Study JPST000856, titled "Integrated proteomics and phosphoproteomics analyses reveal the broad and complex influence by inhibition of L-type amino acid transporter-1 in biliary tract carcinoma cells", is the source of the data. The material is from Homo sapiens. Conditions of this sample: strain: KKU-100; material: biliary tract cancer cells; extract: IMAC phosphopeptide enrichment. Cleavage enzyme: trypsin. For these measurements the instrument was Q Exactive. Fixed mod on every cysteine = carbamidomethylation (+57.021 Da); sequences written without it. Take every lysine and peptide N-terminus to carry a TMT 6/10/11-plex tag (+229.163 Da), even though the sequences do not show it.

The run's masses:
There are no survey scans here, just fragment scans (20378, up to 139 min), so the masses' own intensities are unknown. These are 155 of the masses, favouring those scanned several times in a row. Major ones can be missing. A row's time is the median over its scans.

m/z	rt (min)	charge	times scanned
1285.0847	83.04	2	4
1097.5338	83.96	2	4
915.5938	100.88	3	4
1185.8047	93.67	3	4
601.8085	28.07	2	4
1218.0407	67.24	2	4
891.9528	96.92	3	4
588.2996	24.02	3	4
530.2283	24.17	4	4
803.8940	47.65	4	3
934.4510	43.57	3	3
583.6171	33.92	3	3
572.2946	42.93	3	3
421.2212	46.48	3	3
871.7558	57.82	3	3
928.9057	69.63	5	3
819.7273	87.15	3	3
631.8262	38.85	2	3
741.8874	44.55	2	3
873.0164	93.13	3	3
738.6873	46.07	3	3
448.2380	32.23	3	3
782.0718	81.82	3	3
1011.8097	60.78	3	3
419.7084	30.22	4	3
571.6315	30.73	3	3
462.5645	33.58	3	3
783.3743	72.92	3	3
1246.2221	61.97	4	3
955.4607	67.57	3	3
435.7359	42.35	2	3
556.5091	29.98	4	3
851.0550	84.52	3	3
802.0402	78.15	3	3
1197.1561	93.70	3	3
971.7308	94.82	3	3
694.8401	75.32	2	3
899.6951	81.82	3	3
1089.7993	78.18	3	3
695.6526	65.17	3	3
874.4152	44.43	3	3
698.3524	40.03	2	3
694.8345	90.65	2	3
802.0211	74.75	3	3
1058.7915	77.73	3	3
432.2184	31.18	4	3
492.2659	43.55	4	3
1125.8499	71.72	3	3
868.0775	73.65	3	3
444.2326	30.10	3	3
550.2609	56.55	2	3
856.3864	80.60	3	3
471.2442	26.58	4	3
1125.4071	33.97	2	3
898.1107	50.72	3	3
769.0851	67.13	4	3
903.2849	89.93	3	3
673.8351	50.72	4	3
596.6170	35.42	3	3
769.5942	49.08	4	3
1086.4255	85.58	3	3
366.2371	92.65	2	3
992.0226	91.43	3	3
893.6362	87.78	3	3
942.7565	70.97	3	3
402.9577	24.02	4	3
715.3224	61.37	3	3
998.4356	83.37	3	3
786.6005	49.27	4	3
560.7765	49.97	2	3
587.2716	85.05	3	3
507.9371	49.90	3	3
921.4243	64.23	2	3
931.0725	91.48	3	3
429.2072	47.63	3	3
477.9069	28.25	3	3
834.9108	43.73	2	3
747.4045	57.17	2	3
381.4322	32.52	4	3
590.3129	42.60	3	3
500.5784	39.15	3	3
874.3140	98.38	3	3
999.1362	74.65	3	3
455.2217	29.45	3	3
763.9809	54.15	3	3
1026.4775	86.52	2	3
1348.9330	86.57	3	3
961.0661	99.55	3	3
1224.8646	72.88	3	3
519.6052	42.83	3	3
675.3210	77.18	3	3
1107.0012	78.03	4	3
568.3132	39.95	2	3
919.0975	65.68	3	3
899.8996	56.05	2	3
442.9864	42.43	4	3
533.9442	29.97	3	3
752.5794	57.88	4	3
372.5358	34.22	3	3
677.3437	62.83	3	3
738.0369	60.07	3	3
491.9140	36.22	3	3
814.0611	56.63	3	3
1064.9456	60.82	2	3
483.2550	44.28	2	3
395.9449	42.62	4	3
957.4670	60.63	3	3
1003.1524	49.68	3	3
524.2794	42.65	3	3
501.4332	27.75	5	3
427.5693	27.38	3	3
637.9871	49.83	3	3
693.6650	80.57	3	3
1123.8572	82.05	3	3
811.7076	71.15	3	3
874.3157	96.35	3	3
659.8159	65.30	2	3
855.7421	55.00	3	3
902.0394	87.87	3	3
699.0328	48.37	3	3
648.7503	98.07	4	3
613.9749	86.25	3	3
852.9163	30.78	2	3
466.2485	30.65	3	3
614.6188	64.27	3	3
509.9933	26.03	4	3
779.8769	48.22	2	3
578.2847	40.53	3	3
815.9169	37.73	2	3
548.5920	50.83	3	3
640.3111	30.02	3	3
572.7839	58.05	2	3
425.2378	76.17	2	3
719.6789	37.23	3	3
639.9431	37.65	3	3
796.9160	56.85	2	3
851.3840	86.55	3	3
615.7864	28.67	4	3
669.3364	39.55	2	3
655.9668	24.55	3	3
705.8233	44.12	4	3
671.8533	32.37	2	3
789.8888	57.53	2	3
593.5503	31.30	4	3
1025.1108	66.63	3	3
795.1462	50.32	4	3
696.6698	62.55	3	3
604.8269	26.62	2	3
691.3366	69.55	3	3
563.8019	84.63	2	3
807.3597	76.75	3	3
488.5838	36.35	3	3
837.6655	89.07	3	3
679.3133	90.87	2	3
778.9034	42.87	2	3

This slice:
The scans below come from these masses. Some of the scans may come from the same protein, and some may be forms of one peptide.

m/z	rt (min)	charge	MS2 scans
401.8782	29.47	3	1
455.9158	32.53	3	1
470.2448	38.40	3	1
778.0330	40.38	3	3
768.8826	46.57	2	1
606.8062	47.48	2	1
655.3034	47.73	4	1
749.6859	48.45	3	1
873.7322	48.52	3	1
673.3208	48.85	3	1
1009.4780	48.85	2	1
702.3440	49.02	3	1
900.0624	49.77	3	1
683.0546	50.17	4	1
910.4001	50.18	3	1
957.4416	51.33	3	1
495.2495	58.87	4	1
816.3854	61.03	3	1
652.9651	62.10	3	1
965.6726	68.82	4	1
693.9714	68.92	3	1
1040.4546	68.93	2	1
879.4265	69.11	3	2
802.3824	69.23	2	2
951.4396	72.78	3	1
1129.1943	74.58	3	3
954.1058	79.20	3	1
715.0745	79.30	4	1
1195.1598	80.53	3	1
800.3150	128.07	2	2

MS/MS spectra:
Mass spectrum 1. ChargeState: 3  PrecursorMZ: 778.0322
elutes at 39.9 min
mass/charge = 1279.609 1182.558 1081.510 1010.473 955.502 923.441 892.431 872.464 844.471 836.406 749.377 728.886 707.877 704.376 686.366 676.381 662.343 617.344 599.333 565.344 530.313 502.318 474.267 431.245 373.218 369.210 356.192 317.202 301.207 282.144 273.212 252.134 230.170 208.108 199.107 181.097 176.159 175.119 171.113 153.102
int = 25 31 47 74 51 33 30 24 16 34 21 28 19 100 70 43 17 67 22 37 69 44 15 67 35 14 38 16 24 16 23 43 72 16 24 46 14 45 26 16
Candidate sequences:
1. SNVSSPAT[Phospho]PTASSSSSTTPTR | 99%
Ions assigned: {"internal PT-CO": 171.113, "y(1)": 175.119, "internal PT-H2O": 181.097, "internal PT": 199.107, "intact tag": 230.170, "b(1)": 317.202, "y(3)-NH3": 356.192, "y(3)": 373.218, "b(2)": 431.245, "y(4)": 474.267, "a(3)": 502.318, "b(3)": 530.313, "b(4)-H2O": 599.333, "b(4)": 617.344, "y(6)": 662.343, "a(5)": 676.381, "b(5)-H2O": 686.366, "b(5)": 704.376, "y(7)": 749.377, "y(8)": 836.406, "a(7)": 844.471, "b(7)": 872.464, "y(9)": 923.441, "b(8)-H3PO4": 955.502, "y(10)": 1010.473, "y(11)": 1081.510, "y(12)": 1182.558, "y(13)": 1279.609}

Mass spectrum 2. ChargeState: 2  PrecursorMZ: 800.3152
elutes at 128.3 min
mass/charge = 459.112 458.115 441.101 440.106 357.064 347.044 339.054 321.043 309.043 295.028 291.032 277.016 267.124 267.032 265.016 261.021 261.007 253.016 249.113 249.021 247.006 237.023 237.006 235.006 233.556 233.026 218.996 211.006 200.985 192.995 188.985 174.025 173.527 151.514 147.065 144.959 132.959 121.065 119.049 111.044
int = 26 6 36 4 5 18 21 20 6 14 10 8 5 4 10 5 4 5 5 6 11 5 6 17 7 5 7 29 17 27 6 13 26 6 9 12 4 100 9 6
Candidate sequences: not identified

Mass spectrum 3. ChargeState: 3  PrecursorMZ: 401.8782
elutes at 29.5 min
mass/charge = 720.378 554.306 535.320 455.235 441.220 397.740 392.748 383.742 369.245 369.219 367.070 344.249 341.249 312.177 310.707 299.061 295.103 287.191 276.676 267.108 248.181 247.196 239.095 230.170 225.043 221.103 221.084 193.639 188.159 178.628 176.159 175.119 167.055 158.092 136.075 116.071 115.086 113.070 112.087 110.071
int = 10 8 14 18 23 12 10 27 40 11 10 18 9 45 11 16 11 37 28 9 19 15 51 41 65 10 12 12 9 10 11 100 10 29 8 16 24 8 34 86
Candidate sequences:
1. RPS[Phospho]LEHR | 99%
Ions assigned: {"Imm-H": 110.071, "Imm-R-NH3": 112.087, "y(1)-NH3": 158.092, "y(1)": 175.119, "b(1)(2+)": 193.639, "intact tag": 230.170, "b(3)-H3PO4(2+)": 276.676, "y(2)": 312.177, "prec-H3PO4(3+)": 369.219, "b(5)-H3PO4(2+)": 397.740, "y(3)": 441.220, "y(4)": 554.306, "y(6)-H3PO4": 720.378}

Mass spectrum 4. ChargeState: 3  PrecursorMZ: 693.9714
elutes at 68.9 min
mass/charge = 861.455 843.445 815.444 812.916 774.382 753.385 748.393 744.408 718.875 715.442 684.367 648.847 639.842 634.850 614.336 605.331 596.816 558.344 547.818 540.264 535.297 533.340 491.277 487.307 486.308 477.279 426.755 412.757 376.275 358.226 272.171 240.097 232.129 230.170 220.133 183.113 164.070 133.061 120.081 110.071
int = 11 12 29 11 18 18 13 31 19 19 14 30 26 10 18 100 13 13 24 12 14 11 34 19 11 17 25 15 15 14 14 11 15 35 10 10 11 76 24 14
Candidate sequences:
1. FRIS[Phospho]HELDSASS[Phospho]EVN | 55%
2. FRIS[Phospho]HELDSAS[Phospho]SEVN | 45%
Ions assigned under the best match: {"Imm-H": 110.071, "Imm-F": 120.081, "y(1)": 133.061, "intact tag": 230.170, "y(2)": 232.129, "b(4)-H3PO4(2+)": 358.226, "b(5)-H3PO4(2+)": 426.755, "b(6)-H3PO4(2+)": 491.277, "b(2)": 533.340, "b(6)(2+)": 540.264, "b(7)-H3PO4(2+)": 547.818, "b(8)-H3PO4(2+)": 605.331, "b(9)-H3PO4(2+)": 648.847, "b(10)-H3PO4(2+)": 684.367, "b(4)-H3PO4": 715.442}

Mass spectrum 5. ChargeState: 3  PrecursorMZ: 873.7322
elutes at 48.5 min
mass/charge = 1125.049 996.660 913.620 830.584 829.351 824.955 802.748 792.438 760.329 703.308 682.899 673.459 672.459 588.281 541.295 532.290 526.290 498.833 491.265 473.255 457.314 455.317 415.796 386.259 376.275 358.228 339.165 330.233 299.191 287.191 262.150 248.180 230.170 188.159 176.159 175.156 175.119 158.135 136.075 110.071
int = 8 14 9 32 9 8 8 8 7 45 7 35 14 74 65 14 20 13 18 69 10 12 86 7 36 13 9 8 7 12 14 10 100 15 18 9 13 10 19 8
Candidate sequences:
1. GADN[Deamidated]DGS[Phospho]GS[Phospho]ESGYTTPKK | 45%
Ions assigned: {"Imm-Y": 136.075, "intact tag": 230.170, "b(1)": 287.191, "a(2)": 330.233, "b(2)": 358.228, "y(1)": 376.275, "y(3)(2+)": 415.796, "internal PK": 455.317, "y(4)-H2O(2+)": 457.314, "b(3)": 473.255, "b(4)": 588.281, "b(5)": 703.308, "b(6)": 760.329, "b(7)-H3PO4": 829.351, "y(3)": 830.584, "y(4)-H2O": 913.620}

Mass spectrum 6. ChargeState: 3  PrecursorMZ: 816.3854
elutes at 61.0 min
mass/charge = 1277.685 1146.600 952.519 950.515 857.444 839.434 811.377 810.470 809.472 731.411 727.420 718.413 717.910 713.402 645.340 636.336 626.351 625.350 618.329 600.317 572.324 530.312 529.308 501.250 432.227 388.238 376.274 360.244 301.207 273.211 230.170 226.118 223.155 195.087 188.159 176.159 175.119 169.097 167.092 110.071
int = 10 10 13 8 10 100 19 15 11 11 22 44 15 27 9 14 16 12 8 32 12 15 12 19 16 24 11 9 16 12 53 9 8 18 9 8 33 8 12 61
Candidate sequences:
1. SDS[Phospho]VLPASHGHLPQAGS[Phospho]LER | 80%
2. SDSVLPAS[Phospho]HGHLPQAGS[Phospho]LER | 10%
Ions assigned under the best match: {"Imm-H": 110.071, "internal HG-CO": 167.092, "internal PA": 169.097, "y(1)": 175.119, "internal HG": 195.087, "internal PQ": 226.118, "intact tag": 230.170, "b(2)": 432.227, "b(3)-H3PO4": 501.250, "b(4)-H3PO4": 600.317, "b(5)-H3PO4": 713.402, "b(6)-H3PO4": 810.470, "b(5)": 811.377, "y(8)-H3PO4": 839.434, "y(9)-H3PO4": 952.519, "y(11)-H3PO4": 1146.600}

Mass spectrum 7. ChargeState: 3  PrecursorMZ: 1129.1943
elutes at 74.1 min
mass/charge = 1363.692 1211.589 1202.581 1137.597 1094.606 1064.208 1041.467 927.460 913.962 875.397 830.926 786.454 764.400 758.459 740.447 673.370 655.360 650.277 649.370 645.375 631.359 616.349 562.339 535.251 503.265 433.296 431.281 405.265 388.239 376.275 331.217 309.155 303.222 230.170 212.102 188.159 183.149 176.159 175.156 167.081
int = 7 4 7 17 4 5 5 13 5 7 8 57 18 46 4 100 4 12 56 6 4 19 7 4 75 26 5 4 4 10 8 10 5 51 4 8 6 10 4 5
Candidate sequences:
1. TGDLGIPPNPEDRSPS[Phospho]PEPIY[Phospho]N[Deamidated]SEGK | 55%
2. TGDLGIPPNPEDRS[Phospho]PS[Phospho]PEPIYNSEGK at M+1 | 20%
Ions assigned under the best match: {"internal PN": 212.102, "intact tag": 230.170, "a(1)": 303.222, "internal PPN": 309.155, "b(1)": 331.217, "y(1)": 376.275, "b(2)": 388.239, "y(2)": 433.296, "b(3)": 503.265, "internal PPNPE": 535.251, "y(3)": 562.339, "b(4)": 616.349, "y(4)-H2O": 631.359, "a(5)": 645.375, "y(4)": 649.370, "internal PPNPED": 650.277, "b(5)-H2O": 655.360, "b(5)": 673.370, "a(6)": 758.459, "y(5)": 764.400, "b(6)": 786.454, "b(14)-H2O(2+)": 830.926, "b(9)": 1094.606}

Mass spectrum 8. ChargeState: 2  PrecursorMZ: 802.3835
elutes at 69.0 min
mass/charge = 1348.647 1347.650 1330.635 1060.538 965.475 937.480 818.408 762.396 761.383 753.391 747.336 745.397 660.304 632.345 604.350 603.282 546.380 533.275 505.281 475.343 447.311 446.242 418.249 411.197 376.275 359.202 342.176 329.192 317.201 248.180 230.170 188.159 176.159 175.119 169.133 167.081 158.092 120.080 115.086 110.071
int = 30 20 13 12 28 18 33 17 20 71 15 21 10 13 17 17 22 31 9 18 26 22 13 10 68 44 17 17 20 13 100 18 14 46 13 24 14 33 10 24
Candidate sequences:
1. SESVEGFLS[Phospho]PSR | 99%
Ions assigned: {"Imm-F": 120.080, "y(1)-NH3": 158.092, "y(1)": 175.119, "intact tag": 230.170, "b(1)": 317.201, "y(3)-NH3": 342.176, "y(3)": 359.202, "a(2)": 418.249, "b(2)": 446.242, "a(3)": 505.281, "b(3)": 533.275, "a(4)": 604.350, "b(4)": 632.345, "y(7)-H3PO4": 745.397, "prec-H3PO4(2+)": 753.391, "b(5)": 761.383, "b(6)": 818.408, "a(7)": 937.480, "b(7)": 965.475, "b(8)-H2O": 1060.538}

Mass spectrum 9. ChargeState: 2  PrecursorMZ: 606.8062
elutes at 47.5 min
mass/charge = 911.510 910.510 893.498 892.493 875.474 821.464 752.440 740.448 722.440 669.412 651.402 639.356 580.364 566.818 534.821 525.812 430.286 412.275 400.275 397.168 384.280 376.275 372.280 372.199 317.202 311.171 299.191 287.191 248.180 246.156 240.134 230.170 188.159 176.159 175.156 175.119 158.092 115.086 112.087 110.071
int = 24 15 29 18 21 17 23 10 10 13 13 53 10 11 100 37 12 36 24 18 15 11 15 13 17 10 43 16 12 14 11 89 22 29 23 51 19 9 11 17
Candidate sequences:
1. S[Phospho]LPAAAM[Oxidation]AR | 99%
Ions assigned: {"Imm-R-NH3": 112.087, "y(1)-NH3": 158.092, "y(1)": 175.119, "intact tag": 230.170, "y(2)": 246.156, "b(1)": 397.168, "b(2)-H3PO4": 412.275, "b(4)-H3PO4": 580.364, "y(7)-CH4SO": 639.356, "b(5)-H3PO4": 651.402, "b(6)-H3PO4": 722.440, "y(8)-CH4SO": 752.440}

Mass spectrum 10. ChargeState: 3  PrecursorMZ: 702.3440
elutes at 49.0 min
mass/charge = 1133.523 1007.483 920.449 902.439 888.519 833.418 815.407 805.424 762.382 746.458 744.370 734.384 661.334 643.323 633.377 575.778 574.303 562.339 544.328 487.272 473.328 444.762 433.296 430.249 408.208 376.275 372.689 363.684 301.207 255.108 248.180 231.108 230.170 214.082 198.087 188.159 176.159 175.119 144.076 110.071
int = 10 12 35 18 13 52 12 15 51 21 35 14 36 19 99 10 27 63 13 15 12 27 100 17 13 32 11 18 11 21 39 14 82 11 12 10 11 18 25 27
Candidate sequences:
1. AEGSSTASSGS[Phospho]QLAEGK | 95%
Ions assigned: {"intact tag": 230.170, "b(1)": 301.207, "y(1)": 376.275, "b(2)": 430.249, "y(2)": 433.296, "b(3)": 487.272, "y(3)-H2O": 544.328, "y(3)": 562.339, "b(4)": 574.303, "y(4)": 633.377, "b(5)-H2O": 643.323, "b(5)": 661.334, "a(6)": 734.384, "b(6)-H2O": 744.370, "y(5)": 746.458, "b(6)": 762.382, "a(7)": 805.424, "b(7)-H2O": 815.407, "b(7)": 833.418, "b(8)-H2O": 902.439, "b(8)": 920.449, "b(9)": 1007.483, "b(11)-H3PO4": 1133.523}

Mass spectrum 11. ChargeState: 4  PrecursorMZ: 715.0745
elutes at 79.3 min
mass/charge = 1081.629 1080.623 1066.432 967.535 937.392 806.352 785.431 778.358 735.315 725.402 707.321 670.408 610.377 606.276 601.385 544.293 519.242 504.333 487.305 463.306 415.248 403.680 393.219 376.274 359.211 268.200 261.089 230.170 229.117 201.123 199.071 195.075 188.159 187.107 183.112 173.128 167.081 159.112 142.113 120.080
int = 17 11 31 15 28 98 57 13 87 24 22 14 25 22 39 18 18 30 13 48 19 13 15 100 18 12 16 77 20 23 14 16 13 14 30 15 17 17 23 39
Candidate sequences:
1. ECSEAMEVETSVIS[Phospho]IDS[Phospho]PQK | 40%
2. ECSEAMEVETS[Phospho]VISIDS[Phospho]PQK | 35%
3. ECSEAMEVET[Phospho]SVISIDS[Phospho]PQK | 25%
Ions assigned under the best match: {"internal SV-CO": 159.112, "internal SV": 187.107, "internal EV-CO": 201.123, "internal EV": 229.117, "intact tag": 230.170, "internal ME": 261.089, "b(1)": 359.211, "y(1)": 376.274, "y(5)-H3PO4(2+)": 393.219, "y(2)-NH3": 487.305, "y(2)": 504.333, "b(2)": 519.242, "y(3)": 601.385, "b(3)": 606.276, "y(4)-H3PO4": 670.408, "a(4)": 707.321, "b(4)": 735.315, "a(5)": 778.358, "y(5)-H3PO4": 785.431, "b(5)": 806.352, "b(6)": 937.392, "b(7)": 1066.432}

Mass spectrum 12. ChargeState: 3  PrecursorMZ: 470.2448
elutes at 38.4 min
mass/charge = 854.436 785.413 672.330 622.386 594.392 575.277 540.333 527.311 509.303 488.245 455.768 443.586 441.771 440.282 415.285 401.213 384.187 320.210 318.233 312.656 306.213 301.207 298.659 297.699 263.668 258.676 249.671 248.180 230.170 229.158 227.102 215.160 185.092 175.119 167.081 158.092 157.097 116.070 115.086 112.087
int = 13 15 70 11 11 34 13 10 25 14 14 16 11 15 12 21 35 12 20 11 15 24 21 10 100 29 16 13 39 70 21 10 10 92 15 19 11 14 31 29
Candidate sequences:
1. ARS[Phospho]LPSSPER | 99%
Ions assigned: {"Imm-R-NH3": 112.087, "internal PS-CO": 157.097, "y(1)-NH3": 158.092, "internal PS-H2O": 167.081, "y(1)": 175.119, "internal PS": 185.092, "internal PE": 227.102, "b(2)(2+)": 229.158, "intact tag": 230.170, "b(3)-H3PO4(2+)": 263.668, "b(1)": 301.207, "b(3)(2+)": 312.656, "b(4)-H3PO4(2+)": 320.210, "y(3)-NH3": 384.187, "y(3)": 401.213, "b(2)-NH3": 440.282, "b(7)-H3PO4(2+)": 455.768, "y(4)": 488.245, "y(5)": 575.277, "y(6)": 672.330, "y(7)": 785.413, "y(8)-H3PO4": 854.436}

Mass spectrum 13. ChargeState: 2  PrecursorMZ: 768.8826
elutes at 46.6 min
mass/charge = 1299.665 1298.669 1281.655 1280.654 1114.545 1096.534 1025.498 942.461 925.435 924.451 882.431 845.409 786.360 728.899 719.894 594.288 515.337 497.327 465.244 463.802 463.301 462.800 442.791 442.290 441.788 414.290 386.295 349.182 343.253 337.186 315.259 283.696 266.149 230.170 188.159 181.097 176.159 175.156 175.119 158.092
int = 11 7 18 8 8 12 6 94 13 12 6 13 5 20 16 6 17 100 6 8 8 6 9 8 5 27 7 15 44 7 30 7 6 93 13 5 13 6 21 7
Candidate sequences:
1. LAT[Phospho]PPAAQESSR | 99%
Ions assigned: {"y(1)-NH3": 158.092, "y(1)": 175.119, "intact tag": 230.170, "internal PPA": 266.149, "a(1)": 315.259, "internal PPAA": 337.186, "b(1)": 343.253, "y(3)": 349.182, "a(2)": 386.295, "b(2)": 414.290, "internal PPAAQ": 465.244, "b(3)-H3PO4": 497.327, "internal PPAAQE": 594.288, "prec-H3PO4(2+)": 719.894, "y(8)": 845.409, "y(9)-H2O": 924.451, "y(9)-NH3": 925.435, "y(9)": 942.461, "y(10)-H3PO4": 1025.498, "y(11)-H3PO4": 1096.534}

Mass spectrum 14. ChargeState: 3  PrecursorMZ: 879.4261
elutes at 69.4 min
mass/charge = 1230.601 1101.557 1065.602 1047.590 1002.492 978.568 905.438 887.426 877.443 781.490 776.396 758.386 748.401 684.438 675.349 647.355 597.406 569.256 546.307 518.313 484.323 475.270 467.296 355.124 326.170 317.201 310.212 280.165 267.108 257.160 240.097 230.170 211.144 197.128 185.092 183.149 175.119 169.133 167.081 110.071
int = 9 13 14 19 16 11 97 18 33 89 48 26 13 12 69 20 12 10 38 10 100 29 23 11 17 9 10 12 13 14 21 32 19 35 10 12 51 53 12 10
Candidate sequences:
1. SGTAETEPVEQDSS[Phospho]QPSLPLVR | 75%
2. SGTAETEPVEQDS[Phospho]SQPSLPLVR | 20%
Ions assigned under the best match: {"internal PS-H2O": 167.081, "internal PV-CO": 169.133, "y(1)": 175.119, "internal LP-CO": 183.149, "internal PS": 185.092, "internal PV": 197.128, "internal LP": 211.144, "intact tag": 230.170, "y(2)-NH3": 257.160, "internal PLV": 310.212, "b(1)": 317.201, "internal EPV": 326.170, "y(4)-NH3": 467.296, "b(3)": 475.270, "y(4)": 484.323, "a(4)": 518.313, "b(4)": 546.307, "internal PVEQD": 569.256, "y(5)": 597.406, "a(5)": 647.355, "b(5)": 675.349, "y(6)": 684.438, "a(6)": 748.401, "b(6)-H2O": 758.386, "b(6)": 776.396, "y(7)": 781.490, "a(7)": 877.443, "b(7)-H2O": 887.426, "b(7)": 905.438, "y(9)-H3PO4": 978.568, "b(8)": 1002.492, "y(10)-H3PO4": 1065.602, "b(9)": 1101.557, "b(10)": 1230.601}

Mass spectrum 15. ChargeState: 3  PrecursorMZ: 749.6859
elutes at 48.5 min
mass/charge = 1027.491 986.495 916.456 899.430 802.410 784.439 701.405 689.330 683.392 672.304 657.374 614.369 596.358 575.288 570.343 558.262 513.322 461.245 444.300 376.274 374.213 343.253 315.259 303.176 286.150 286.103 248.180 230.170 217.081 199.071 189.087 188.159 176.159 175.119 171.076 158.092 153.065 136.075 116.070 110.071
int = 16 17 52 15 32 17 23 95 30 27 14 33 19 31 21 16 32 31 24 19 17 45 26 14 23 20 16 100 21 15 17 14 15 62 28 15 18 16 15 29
Candidate sequences:
1. LTS[Phospho]TSTSDTQNINNSAQR | 35%
2. LTSTS[Phospho]TSDTQNINNSAQR | 20%
3. LTST[Phospho]STSDTQNINNSAQR | 15%
4. LTSTSTS[Phospho]DTQNINNSAQR | 15%
Ions assigned under the best match: {"y(1)-NH3": 158.092, "internal TS-H2O": 171.076, "y(1)": 175.119, "internal TS": 189.087, "internal DT-H2O": 199.071, "internal DT": 217.081, "intact tag": 230.170, "y(2)-NH3": 286.150, "y(2)": 303.176, "a(1)": 315.259, "b(1)": 343.253, "y(3)": 374.213, "b(2)": 444.300, "y(4)": 461.245, "b(3)-H3PO4": 513.322, "y(5)-NH3": 558.262, "y(5)": 575.288, "b(4)-H3PO4": 614.369, "y(6)-NH3": 672.304, "y(6)": 689.330, "b(5)-H3PO4": 701.405, "y(7)": 802.410, "y(8)-NH3": 899.430, "y(8)": 916.456, "y(9)-NH3": 1027.491}

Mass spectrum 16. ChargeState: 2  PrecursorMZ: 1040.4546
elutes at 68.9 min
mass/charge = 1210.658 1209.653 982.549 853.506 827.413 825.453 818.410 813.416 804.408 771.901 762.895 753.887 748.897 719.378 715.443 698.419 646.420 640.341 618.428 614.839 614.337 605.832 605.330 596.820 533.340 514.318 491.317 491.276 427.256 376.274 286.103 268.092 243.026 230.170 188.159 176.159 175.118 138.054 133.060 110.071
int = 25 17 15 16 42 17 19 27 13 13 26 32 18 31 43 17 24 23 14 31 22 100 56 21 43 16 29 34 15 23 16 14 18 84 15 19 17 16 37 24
Candidate sequences:
1. FRIS[Phospho]HELDSASS[Phospho]EVN | 50%
2. FRIS[Phospho]HELDSAS[Phospho]SEVN | 25%
3. FRIS[Phospho]HELDS[Phospho]ASSEVN | 10%
Ions assigned under the best match: {"Imm-H": 110.071, "y(1)": 133.060, "intact tag": 230.170, "b(2)": 533.340, "b(8)-H3PO4(2+)": 605.330, "a(3)": 618.428, "b(3)": 646.420, "b(4)-H3PO4": 715.443, "b(4)": 813.416, "b(8)-H3PO4": 1209.653, "b(8)-H3PO4 M+1": 1210.658}

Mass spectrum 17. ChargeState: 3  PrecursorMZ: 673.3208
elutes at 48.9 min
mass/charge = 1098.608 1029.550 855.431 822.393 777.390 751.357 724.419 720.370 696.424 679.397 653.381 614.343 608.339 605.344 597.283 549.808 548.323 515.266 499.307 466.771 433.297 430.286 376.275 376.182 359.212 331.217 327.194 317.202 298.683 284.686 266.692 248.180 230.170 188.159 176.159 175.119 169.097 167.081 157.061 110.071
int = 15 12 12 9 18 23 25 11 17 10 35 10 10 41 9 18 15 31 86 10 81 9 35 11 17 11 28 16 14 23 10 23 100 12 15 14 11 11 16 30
Candidate sequences:
1. SLS[Phospho]PGAASSSSGDGDGK | 99%
Ions assigned: {"intact tag": 230.170, "b(1)": 317.202, "y(1)": 376.275, "b(2)": 430.286, "y(2)": 433.297, "b(3)-H3PO4": 499.307, "y(3)": 548.323, "b(3)": 597.283, "y(4)": 605.344, "b(5)-H3PO4": 653.381, "y(5)": 720.370, "b(6)-H3PO4": 724.419, "b(5)": 751.357, "y(6)": 777.390, "b(6)": 822.393}

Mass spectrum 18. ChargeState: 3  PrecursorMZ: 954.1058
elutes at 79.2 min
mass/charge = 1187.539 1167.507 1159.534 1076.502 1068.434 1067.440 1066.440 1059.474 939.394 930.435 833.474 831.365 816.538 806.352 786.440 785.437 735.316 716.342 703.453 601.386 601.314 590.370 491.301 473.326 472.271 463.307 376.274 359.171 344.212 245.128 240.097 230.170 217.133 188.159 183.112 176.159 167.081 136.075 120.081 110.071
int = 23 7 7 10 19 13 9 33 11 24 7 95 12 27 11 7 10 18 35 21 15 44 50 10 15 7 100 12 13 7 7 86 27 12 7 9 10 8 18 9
Candidate sequences:
1. NQEDDVEQPFNDS[Phospho]GCLLVDK | 99%
Ions assigned: {"Imm-F": 120.081, "internal PF-CO": 217.133, "intact tag": 230.170, "internal PF": 245.128, "b(1)": 344.212, "internal PFN": 359.171, "y(1)": 376.274, "b(2)": 472.271, "y(2)": 491.301, "y(3)": 590.370, "b(3)": 601.314, "y(4)": 703.453, "b(4)": 716.342, "y(5)": 816.538, "b(5)": 831.365, "b(6)": 930.435, "b(7)": 1059.474, "a(8)": 1159.534, "b(8)": 1187.539}

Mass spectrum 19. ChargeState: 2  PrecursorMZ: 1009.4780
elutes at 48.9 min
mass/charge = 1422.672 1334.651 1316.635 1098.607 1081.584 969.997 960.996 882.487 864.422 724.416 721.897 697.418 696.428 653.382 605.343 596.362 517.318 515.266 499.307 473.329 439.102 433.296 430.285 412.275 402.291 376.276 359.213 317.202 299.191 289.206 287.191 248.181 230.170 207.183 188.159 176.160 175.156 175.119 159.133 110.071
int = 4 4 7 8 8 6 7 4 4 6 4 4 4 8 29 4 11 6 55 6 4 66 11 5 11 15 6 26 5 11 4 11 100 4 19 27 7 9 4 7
Same neutral mass as scan 17, in a different charge state and at about the same time. Recurring here: that scan's b(1), b(2), y(1), y(2) and y(4).
Candidate sequences:
1. SLS[Phospho]PGAASSSSGDGDGK | 95%
Ions assigned: {"intact tag": 230.170, "a(1)": 289.206, "b(1)": 317.202, "y(1)": 376.276, "a(2)": 402.291, "b(2)-H2O": 412.275, "b(2)": 430.285, "y(2)": 433.296, "b(3)-H3PO4": 499.307, "b(4)-H3PO4": 596.362, "y(4)": 605.343, "b(5)-H3PO4": 653.382, "b(6)-H3PO4": 724.416, "y(7)": 864.422, "b(8)-H3PO4": 882.487}

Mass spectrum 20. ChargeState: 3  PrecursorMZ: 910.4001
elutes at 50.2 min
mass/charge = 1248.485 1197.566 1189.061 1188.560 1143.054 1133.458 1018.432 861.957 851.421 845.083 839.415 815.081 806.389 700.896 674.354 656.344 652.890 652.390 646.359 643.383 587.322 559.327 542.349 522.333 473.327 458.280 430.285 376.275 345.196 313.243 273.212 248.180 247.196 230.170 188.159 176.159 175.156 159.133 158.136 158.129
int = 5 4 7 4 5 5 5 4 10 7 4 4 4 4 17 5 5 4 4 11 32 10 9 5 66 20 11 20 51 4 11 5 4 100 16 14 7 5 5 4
Candidate sequences:
1. DLESCS[Phospho]DDDNQGSKS[Phospho]PK | 85%
2. DLESCS[Phospho]DDDNQGS[Phospho]KSPK | 10%
Ions assigned under the best match: {"intact tag": 230.170, "b(1)": 345.196, "y(1)": 376.275, "a(2)": 430.285, "b(2)": 458.280, "y(2)": 473.327, "y(6)-H3PO4(2+)": 522.333, "y(3)-H3PO4": 542.349, "a(3)": 559.327, "b(3)": 587.322, "y(8)-H3PO4(2+)": 643.383, "a(4)": 646.359, "b(4)-H2O": 656.344, "b(4)": 674.354, "y(9)-H3PO4(2+)": 700.896, "b(7)-H3PO4": 1018.432, "b(8)-H3PO4": 1133.458, "b(9)-H3PO4": 1248.485}

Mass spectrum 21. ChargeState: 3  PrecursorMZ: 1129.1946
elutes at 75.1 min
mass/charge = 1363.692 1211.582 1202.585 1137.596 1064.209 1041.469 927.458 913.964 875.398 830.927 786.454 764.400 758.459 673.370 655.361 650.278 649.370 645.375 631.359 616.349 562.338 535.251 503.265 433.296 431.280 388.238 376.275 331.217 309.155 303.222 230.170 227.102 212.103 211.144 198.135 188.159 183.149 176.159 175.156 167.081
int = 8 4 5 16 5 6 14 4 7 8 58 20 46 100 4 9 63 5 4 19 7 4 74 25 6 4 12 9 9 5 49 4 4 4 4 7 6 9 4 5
Candidate sequences:
1. TGDLGIPPNPEDRSPS[Phospho]PEPIY[Phospho]N[Deamidated]SEGK | 55%
2. TGDLGIPPNPEDRS[Phospho]PS[Phospho]PEPIYNSEGK at M+1 | 25%
3. TGDLGIPPNPEDRS[Phospho]PSPEPIYNS[Phospho]EGK at M+1 | 5%
Ions assigned under the best match: {"internal IP-CO": 183.149, "internal IP": 211.144, "internal PN": 212.103, "internal PE": 227.102, "intact tag": 230.170, "a(1)": 303.222, "internal PPN": 309.155, "b(1)": 331.217, "y(1)": 376.275, "b(2)": 388.238, "y(2)": 433.296, "b(3)": 503.265, "internal PPNPE": 535.251, "y(3)": 562.338, "b(4)": 616.349, "y(4)-H2O": 631.359, "a(5)": 645.375, "y(4)": 649.370, "internal PPNPED": 650.278, "b(5)-H2O": 655.361, "b(5)": 673.370, "a(6)": 758.459, "y(5)": 764.400, "b(6)": 786.454, "b(14)-H2O(2+)": 830.927}

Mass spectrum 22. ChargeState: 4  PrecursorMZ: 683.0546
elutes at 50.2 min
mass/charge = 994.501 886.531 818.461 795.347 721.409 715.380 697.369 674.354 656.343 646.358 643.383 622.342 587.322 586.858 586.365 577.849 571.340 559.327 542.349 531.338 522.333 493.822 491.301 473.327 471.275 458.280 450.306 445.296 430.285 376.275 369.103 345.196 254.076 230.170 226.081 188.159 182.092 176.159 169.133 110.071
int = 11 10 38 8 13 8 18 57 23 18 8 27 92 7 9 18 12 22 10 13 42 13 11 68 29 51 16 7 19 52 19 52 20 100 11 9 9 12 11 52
The same neutral mass as scan 20, in a different charge state and at about the same time. The peaks in common include that scan's b(1), b(2), b(3), b(4), y(1) and y(2).
Candidate sequences:
1. DLESCS[Phospho]DDDNQGSKS[Phospho]PK | 95%
Ions assigned: {"intact tag": 230.170, "b(1)": 345.196, "y(1)": 376.275, "a(2)": 430.285, "internal SK": 445.296, "y(4)-H3PO4(2+)": 450.306, "b(2)": 458.280, "y(2)": 473.327, "y(5)-H3PO4(2+)": 493.822, "y(6)-H3PO4(2+)": 522.333, "y(3)-H3PO4": 542.349, "a(3)": 559.327, "y(7)-H3PO4(2+)": 586.365, "b(3)": 587.322, "y(8)-H3PO4(2+)": 643.383, "a(4)": 646.358, "b(4)-H2O": 656.343, "b(4)": 674.354}

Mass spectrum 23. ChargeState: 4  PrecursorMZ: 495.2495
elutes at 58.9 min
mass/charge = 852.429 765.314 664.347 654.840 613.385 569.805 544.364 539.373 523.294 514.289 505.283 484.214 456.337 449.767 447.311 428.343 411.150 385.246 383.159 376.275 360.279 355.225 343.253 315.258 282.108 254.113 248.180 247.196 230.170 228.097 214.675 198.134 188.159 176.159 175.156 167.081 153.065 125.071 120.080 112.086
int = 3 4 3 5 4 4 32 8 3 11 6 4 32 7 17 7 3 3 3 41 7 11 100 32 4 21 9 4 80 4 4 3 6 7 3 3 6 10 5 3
Candidate sequences:
1. LIT[Phospho]SEEERS[Phospho]PAK | 75%
2. LITS[Phospho]EEERS[Phospho]PAK | 25%
Ions assigned under the best match: {"Imm-R-NH3": 112.086, "intact tag": 230.170, "a(1)": 315.258, "b(1)": 343.253, "y(1)": 376.275, "y(5)-H3PO4(2+)": 385.246, "a(2)": 428.343, "y(2)": 447.311, "y(6)-H3PO4(2+)": 449.767, "b(2)": 456.337, "y(7)-H3PO4(2+)": 514.289, "b(3)-H3PO4": 539.373, "y(3)": 544.364, "y(4)-H3PO4": 613.385}

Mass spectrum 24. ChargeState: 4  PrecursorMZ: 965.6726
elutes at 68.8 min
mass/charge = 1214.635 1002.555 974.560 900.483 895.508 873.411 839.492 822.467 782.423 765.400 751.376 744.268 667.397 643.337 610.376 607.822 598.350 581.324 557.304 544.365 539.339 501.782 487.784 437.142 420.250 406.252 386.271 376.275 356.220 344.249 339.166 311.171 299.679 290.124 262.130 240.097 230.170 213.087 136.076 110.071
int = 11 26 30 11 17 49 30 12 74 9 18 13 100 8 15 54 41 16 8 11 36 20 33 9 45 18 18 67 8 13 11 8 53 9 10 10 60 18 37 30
Candidate sequences:
1. RPDIQYPDATDEDIT[Phospho]S[Phospho]HM[Oxidation]ESEELN[Deamidated]GAYK | 90%
Ions assigned: {"Imm-H": 110.071, "Imm-Y": 136.076, "internal PD": 213.087, "intact tag": 230.170, "b(3)(2+)": 299.679, "b(4)(2+)": 356.220, "y(1)": 376.275, "b(1)": 386.271, "b(5)(2+)": 420.250, "b(6)(2+)": 501.782, "y(2)": 539.339, "b(3)-NH3": 581.324, "b(3)": 598.350, "b(8)(2+)": 607.822, "y(3)": 610.376, "b(9)(2+)": 643.337, "y(4)": 667.397, "b(11)(2+)": 751.376, "y(5)-NH3": 765.400, "y(5)": 782.423, "b(5)-NH3": 822.467, "b(5)": 839.492, "b(13)(2+)": 873.411, "y(6)": 895.508, "a(6)": 974.560, "b(6)": 1002.555, "b(8)": 1214.635}

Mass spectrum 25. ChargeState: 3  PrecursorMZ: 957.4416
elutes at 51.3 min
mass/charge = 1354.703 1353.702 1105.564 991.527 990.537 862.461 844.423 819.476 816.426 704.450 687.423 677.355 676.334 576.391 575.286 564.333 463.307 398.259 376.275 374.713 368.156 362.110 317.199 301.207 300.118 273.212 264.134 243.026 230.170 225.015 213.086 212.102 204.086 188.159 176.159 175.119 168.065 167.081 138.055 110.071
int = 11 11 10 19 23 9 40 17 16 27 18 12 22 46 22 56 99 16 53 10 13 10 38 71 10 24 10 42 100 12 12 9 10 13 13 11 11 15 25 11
Candidate sequences: no peptide assigned

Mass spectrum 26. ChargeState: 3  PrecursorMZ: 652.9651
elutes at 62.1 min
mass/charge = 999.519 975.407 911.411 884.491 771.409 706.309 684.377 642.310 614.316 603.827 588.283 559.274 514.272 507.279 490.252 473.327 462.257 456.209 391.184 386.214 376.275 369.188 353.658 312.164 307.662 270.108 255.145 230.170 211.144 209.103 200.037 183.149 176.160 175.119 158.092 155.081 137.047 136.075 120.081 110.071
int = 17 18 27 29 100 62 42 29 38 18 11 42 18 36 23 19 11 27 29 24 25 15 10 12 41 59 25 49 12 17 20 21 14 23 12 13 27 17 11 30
Candidate sequences:
1. CVS[Phospho]M[Oxidation]PGDISGLQGGPR at M+1 | 90%
Ions assigned: {"y(1)-NH3": 158.092, "y(1)": 175.119, "intact tag": 230.170, "y(2)-NH3": 255.145, "internal PGD": 270.108, "y(3)-NH3": 312.164, "y(4)-NH3": 369.188, "y(4)": 386.214, "y(5)": 514.272, "y(13)-NH3(2+)": 642.310, "y(7)": 684.377, "y(8)": 771.409, "y(9)": 884.491, "y(10)": 999.519}

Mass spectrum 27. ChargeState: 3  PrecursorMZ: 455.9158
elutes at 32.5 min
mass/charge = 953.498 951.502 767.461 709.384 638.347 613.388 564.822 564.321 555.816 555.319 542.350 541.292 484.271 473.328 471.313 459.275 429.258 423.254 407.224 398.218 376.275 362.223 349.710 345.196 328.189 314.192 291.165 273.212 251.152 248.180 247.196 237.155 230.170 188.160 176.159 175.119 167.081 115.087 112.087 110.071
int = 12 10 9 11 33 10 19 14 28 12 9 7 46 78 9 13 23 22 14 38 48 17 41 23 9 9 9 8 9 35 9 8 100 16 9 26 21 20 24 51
Candidate sequences:
1. DRPGAS[Phospho]PK | 99%
Ions assigned: {"Imm-R-NH3": 112.087, "intact tag": 230.170, "b(2)(2+)": 251.152, "b(3)-NH3(2+)": 291.165, "b(4)(2+)": 328.189, "b(1)": 345.196, "y(1)": 376.275, "b(6)-H3PO4(2+)": 398.218, "prec-H3PO4(3+)": 423.254, "y(2)": 473.328, "b(2)-NH3": 484.271, "y(3)-H3PO4": 542.350, "y(4)-H3PO4": 613.388, "b(4)-NH3": 638.347, "b(5)-NH3": 709.384, "y(6)-H3PO4": 767.461}

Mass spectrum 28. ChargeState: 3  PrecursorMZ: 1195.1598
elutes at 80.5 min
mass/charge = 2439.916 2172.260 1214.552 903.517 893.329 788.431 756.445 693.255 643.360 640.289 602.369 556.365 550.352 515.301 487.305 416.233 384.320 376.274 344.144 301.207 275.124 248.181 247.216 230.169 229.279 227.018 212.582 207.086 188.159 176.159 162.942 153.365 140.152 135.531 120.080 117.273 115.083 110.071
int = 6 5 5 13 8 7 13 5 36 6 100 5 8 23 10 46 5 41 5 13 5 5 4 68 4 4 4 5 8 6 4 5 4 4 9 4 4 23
Candidate sequences:
1. ADVQLFM[Oxidation]DDDS[Phospho]YS[Phospho]HHS[Phospho]GLEYADPEK | 20%
2. ADVQLFM[Oxidation]DDDS[Phospho]YSHHS[Phospho]GLEY[Phospho]ADPEK | 15%
3. ADVQLFM[Oxidation]DDDSYS[Phospho]HHS[Phospho]GLEY[Phospho]ADPEK | 10%
4. ADVQLFM[Oxidation]DDDS[Phospho]YS[Phospho]HHSGLEY[Phospho]ADPEK | 10%
Ions assigned under the best match: {"Imm-H": 110.071, "Imm-F": 120.080, "intact tag": 230.169, "internal HH": 275.124, "b(1)": 301.207, "y(1)": 376.274, "b(2)": 416.233, "a(3)": 487.305, "b(3)": 515.301, "y(3)": 602.369, "b(4)": 643.360, "b(5)": 756.445, "y(5)": 788.431, "b(6)": 903.517, "b(18)-CH4SO": 2439.916}

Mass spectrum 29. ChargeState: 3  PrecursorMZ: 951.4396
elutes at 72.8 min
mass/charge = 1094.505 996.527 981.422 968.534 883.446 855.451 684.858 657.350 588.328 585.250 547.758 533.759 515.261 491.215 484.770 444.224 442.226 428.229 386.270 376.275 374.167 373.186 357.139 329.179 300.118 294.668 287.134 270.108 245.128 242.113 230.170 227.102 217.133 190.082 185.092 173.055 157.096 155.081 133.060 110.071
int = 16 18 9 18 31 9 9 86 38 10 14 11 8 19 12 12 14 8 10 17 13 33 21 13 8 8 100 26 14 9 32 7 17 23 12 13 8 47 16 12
Candidate sequences:
1. RSDS[Phospho]PEIPFQAAAGPSDGLDASSPGN | 90%
Ions assigned: {"y(1)": 133.060, "internal GP": 155.081, "internal PS-CO": 157.096, "y(2)-NH3": 173.055, "internal PS": 185.092, "y(2)": 190.082, "internal PF-CO": 217.133, "internal PE": 227.102, "intact tag": 230.170, "internal GPS": 242.113, "internal PF": 245.128, "y(3)-NH3": 270.108, "y(3)": 287.134, "b(3)(2+)": 294.668, "internal PSD": 300.118, "b(4)-H3PO4(2+)": 329.179, "y(4)-NH3": 357.139, "internal PFQ": 373.186, "y(4)": 374.167, "b(1)": 386.270, "b(6)-H3PO4(2+)": 442.226, "internal PFQA": 444.224, "b(6)(2+)": 491.215, "internal PFQAA": 515.261, "b(7)(2+)": 547.758, "internal PSDGLD": 585.250, "b(3)": 588.328, "b(4)-H3PO4": 657.350, "b(10)-H3PO4(2+)": 684.858, "b(6)-H3PO4": 883.446, "b(6)": 981.422, "b(7)-H3PO4": 996.527, "b(7)": 1094.505}

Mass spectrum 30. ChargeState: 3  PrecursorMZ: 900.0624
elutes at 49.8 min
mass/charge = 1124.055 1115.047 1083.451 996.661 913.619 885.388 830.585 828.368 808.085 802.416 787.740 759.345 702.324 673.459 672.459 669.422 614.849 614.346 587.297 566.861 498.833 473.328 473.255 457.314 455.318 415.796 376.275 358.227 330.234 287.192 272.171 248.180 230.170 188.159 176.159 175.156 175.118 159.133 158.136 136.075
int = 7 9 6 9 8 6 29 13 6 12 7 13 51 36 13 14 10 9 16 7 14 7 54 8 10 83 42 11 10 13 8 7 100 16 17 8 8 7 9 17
Candidate sequences:
1. GADNDGS[Phospho]GS[Phospho]ESGYTT[Phospho]PKK | 15%
2. GADNDGS[Phospho]GSES[Phospho]GYTT[Phospho]PKK | 15%
3. GADNDGS[Phospho]GSESGYT[Phospho]T[Phospho]PKK | 15%
4. GADNDGSGS[Phospho]ES[Phospho]GYTT[Phospho]PKK | 15%
Ions assigned under the best match: {"Imm-Y": 136.075, "intact tag": 230.170, "b(1)": 287.192, "a(2)": 330.234, "b(2)": 358.227, "y(1)": 376.275, "y(3)(2+)": 415.796, "internal PK": 455.318, "y(4)-H3PO4(2+)": 457.314, "b(3)": 473.255, "b(4)": 587.297, "b(5)": 702.324, "b(6)": 759.345, "b(7)-H3PO4": 828.368, "y(3)": 830.585, "b(8)-H3PO4": 885.388, "y(4)-H3PO4": 913.619}

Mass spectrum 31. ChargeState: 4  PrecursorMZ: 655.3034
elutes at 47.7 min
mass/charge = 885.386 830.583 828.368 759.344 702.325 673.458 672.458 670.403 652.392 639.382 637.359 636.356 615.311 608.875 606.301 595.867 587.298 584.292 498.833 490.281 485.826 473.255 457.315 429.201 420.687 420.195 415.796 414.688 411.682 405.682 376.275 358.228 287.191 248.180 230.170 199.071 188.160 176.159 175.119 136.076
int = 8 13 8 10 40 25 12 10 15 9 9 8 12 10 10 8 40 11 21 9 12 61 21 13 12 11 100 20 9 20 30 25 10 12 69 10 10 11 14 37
Candidate sequences:
1. GADNDGS[Phospho]GSESGYTT[Phospho]PKK | 45%
2. GADNDGSGSES[Phospho]GYTT[Phospho]PKK | 10%
3. GADNDGSGS[Phospho]ESGYTT[Phospho]PKK | 10%
4. GADNDGS[Phospho]GS[Phospho]ESGYTTPKK | 10%
Ions assigned under the best match: {"Imm-Y": 136.076, "intact tag": 230.170, "b(1)": 287.191, "b(2)": 358.228, "y(1)": 376.275, "y(3)(2+)": 415.796, "y(4)-H3PO4(2+)": 457.315, "b(3)": 473.255, "b(4)": 587.298, "b(5)": 702.325, "b(6)": 759.344, "b(7)-H3PO4": 828.368, "y(3)": 830.583, "b(8)-H3PO4": 885.386}

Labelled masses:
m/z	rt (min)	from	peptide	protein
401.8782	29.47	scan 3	RPS[Phospho]LEHR	FRS2
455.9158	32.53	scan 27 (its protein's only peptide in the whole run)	DRPGAS[Phospho]PK	NUP160 (rests on one peptide)
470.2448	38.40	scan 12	ARS[Phospho]LPSSPER	PPP1R3D
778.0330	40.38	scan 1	SNVSSPAT[Phospho]PTASSSSSTTPTR	TP53BP1
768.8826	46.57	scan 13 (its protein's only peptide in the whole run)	LAT[Phospho]PPAAQESSR	RAD54L2 (rests on one peptide)
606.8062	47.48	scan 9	S[Phospho]LPAAAM[Oxidation]AR	SF1 (or a close relative)
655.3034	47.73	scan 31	GADNDGS[Phospho]GSESGYTT[Phospho]PKK (only a guess)	NUFIP2, if the peptide is right
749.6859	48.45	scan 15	LTS[Phospho]TSTSDTQNINNSAQR (site uncertain)	FRS2
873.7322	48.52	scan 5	GADN[Deamidated]DGS[Phospho]GS[Phospho]ESGYTTPKK (only a guess)	NUFIP2, if the peptide is right
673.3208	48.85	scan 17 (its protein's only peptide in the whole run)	SLS[Phospho]PGAASSSSGDGDGK	AEBP2 (rests on one peptide)
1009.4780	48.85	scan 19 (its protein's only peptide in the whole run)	SLS[Phospho]PGAASSSSGDGDGK	AEBP2 (rests on one peptide)
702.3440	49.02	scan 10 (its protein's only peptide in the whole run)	AEGSSTASSGS[Phospho]QLAEGK	FAM120A (rests on one peptide)
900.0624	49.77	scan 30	GADNDGS[Phospho]GS[Phospho]ESGYTT[Phospho]PKK (only a guess)	NUFIP2, if the peptide is right
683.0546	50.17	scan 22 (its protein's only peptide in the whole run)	DLESCS[Phospho]DDDNQGSKS[Phospho]PK	GPATCH4 (rests on one peptide)
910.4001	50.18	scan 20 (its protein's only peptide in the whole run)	DLESCS[Phospho]DDDNQGSKS[Phospho]PK (site uncertain)	GPATCH4 (rests on one peptide)
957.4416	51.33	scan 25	unlabelled	-
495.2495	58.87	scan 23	LIT[Phospho]SEEERS[Phospho]PAK (site uncertain)	TP53BP1
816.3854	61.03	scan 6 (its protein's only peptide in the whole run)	SDS[Phospho]VLPASHGHLPQAGS[Phospho]LER (site uncertain)	MINK1 (rests on one peptide)
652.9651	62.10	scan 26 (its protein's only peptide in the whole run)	CVS[Phospho]M[Oxidation]PGDISGLQGGPR at M+1	PNPLA6 (rests on one peptide)
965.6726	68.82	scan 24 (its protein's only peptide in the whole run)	RPDIQYPDATDEDIT[Phospho]S[Phospho]HM[Oxidation]ESEELN[Deamidated]GAYK	SPP1 (rests on one peptide)
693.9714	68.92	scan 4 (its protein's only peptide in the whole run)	FRIS[Phospho]HELDSASS[Phospho]EVN (site uncertain)	SPP1 (rests on one peptide)
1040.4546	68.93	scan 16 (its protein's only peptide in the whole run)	FRIS[Phospho]HELDSASS[Phospho]EVN (site uncertain)	SPP1 (rests on one peptide)
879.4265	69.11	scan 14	SGTAETEPVEQDSS[Phospho]QPSLPLVR (site uncertain)	TP53BP1
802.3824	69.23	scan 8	SESVEGFLS[Phospho]PSR	CAMSAP2
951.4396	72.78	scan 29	RSDS[Phospho]PEIPFQAAAGPSDGLDASSPGN	TP53BP1
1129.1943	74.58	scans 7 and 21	TGDLGIPPNPEDRSPS[Phospho]PEPIY[Phospho]N[Deamidated]SEGK (uncertain)	SF1 (or a close relative), if the peptide is right
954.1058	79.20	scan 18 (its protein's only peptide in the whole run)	NQEDDVEQPFNDS[Phospho]GCLLVDK	CLSPN (rests on one peptide)
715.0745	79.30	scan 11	ECSEAMEVETSVIS[Phospho]IDS[Phospho]PQK (site uncertain)	TP53BP1
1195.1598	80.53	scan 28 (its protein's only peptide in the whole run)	ADVQLFM[Oxidation]DDDS[Phospho]YS[Phospho]HHS[Phospho]GLEYADPEK (only a guess)	CAV2, if the peptide is right (rests on one peptide)
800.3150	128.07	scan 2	unlabelled	-

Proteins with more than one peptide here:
- Scans 1, 11, 14, 23 and 29: 5 peptides of TP53-binding protein 1 (TP53BP1, Q12888). These scans cover residues 711-730, 818-839, 1459-1484, 1631-1651 and 1670-1681 of its 1972 residues.
- Scans 3 and 15: 2 peptides of Fibroblast growth factor receptor substrate 2 (FRS2, Q8WU20). These scans cover residues 325-342 and 426-432 of its 508 residues.
- Scans 4, 16 and 24: 2 peptides of Osteopontin (SPP1, P10451). These scans cover residues 176-203 and 300-314 of its 314 residues.
- Scans 9 and 21: 2 peptides of Isoform 4 of Splicing factor 1 (SF1, Q15637-4). These scans cover residues 67-92 and 529-537 of its 548 residues. Each could also come from a close relative. Scan 7 may belong here too.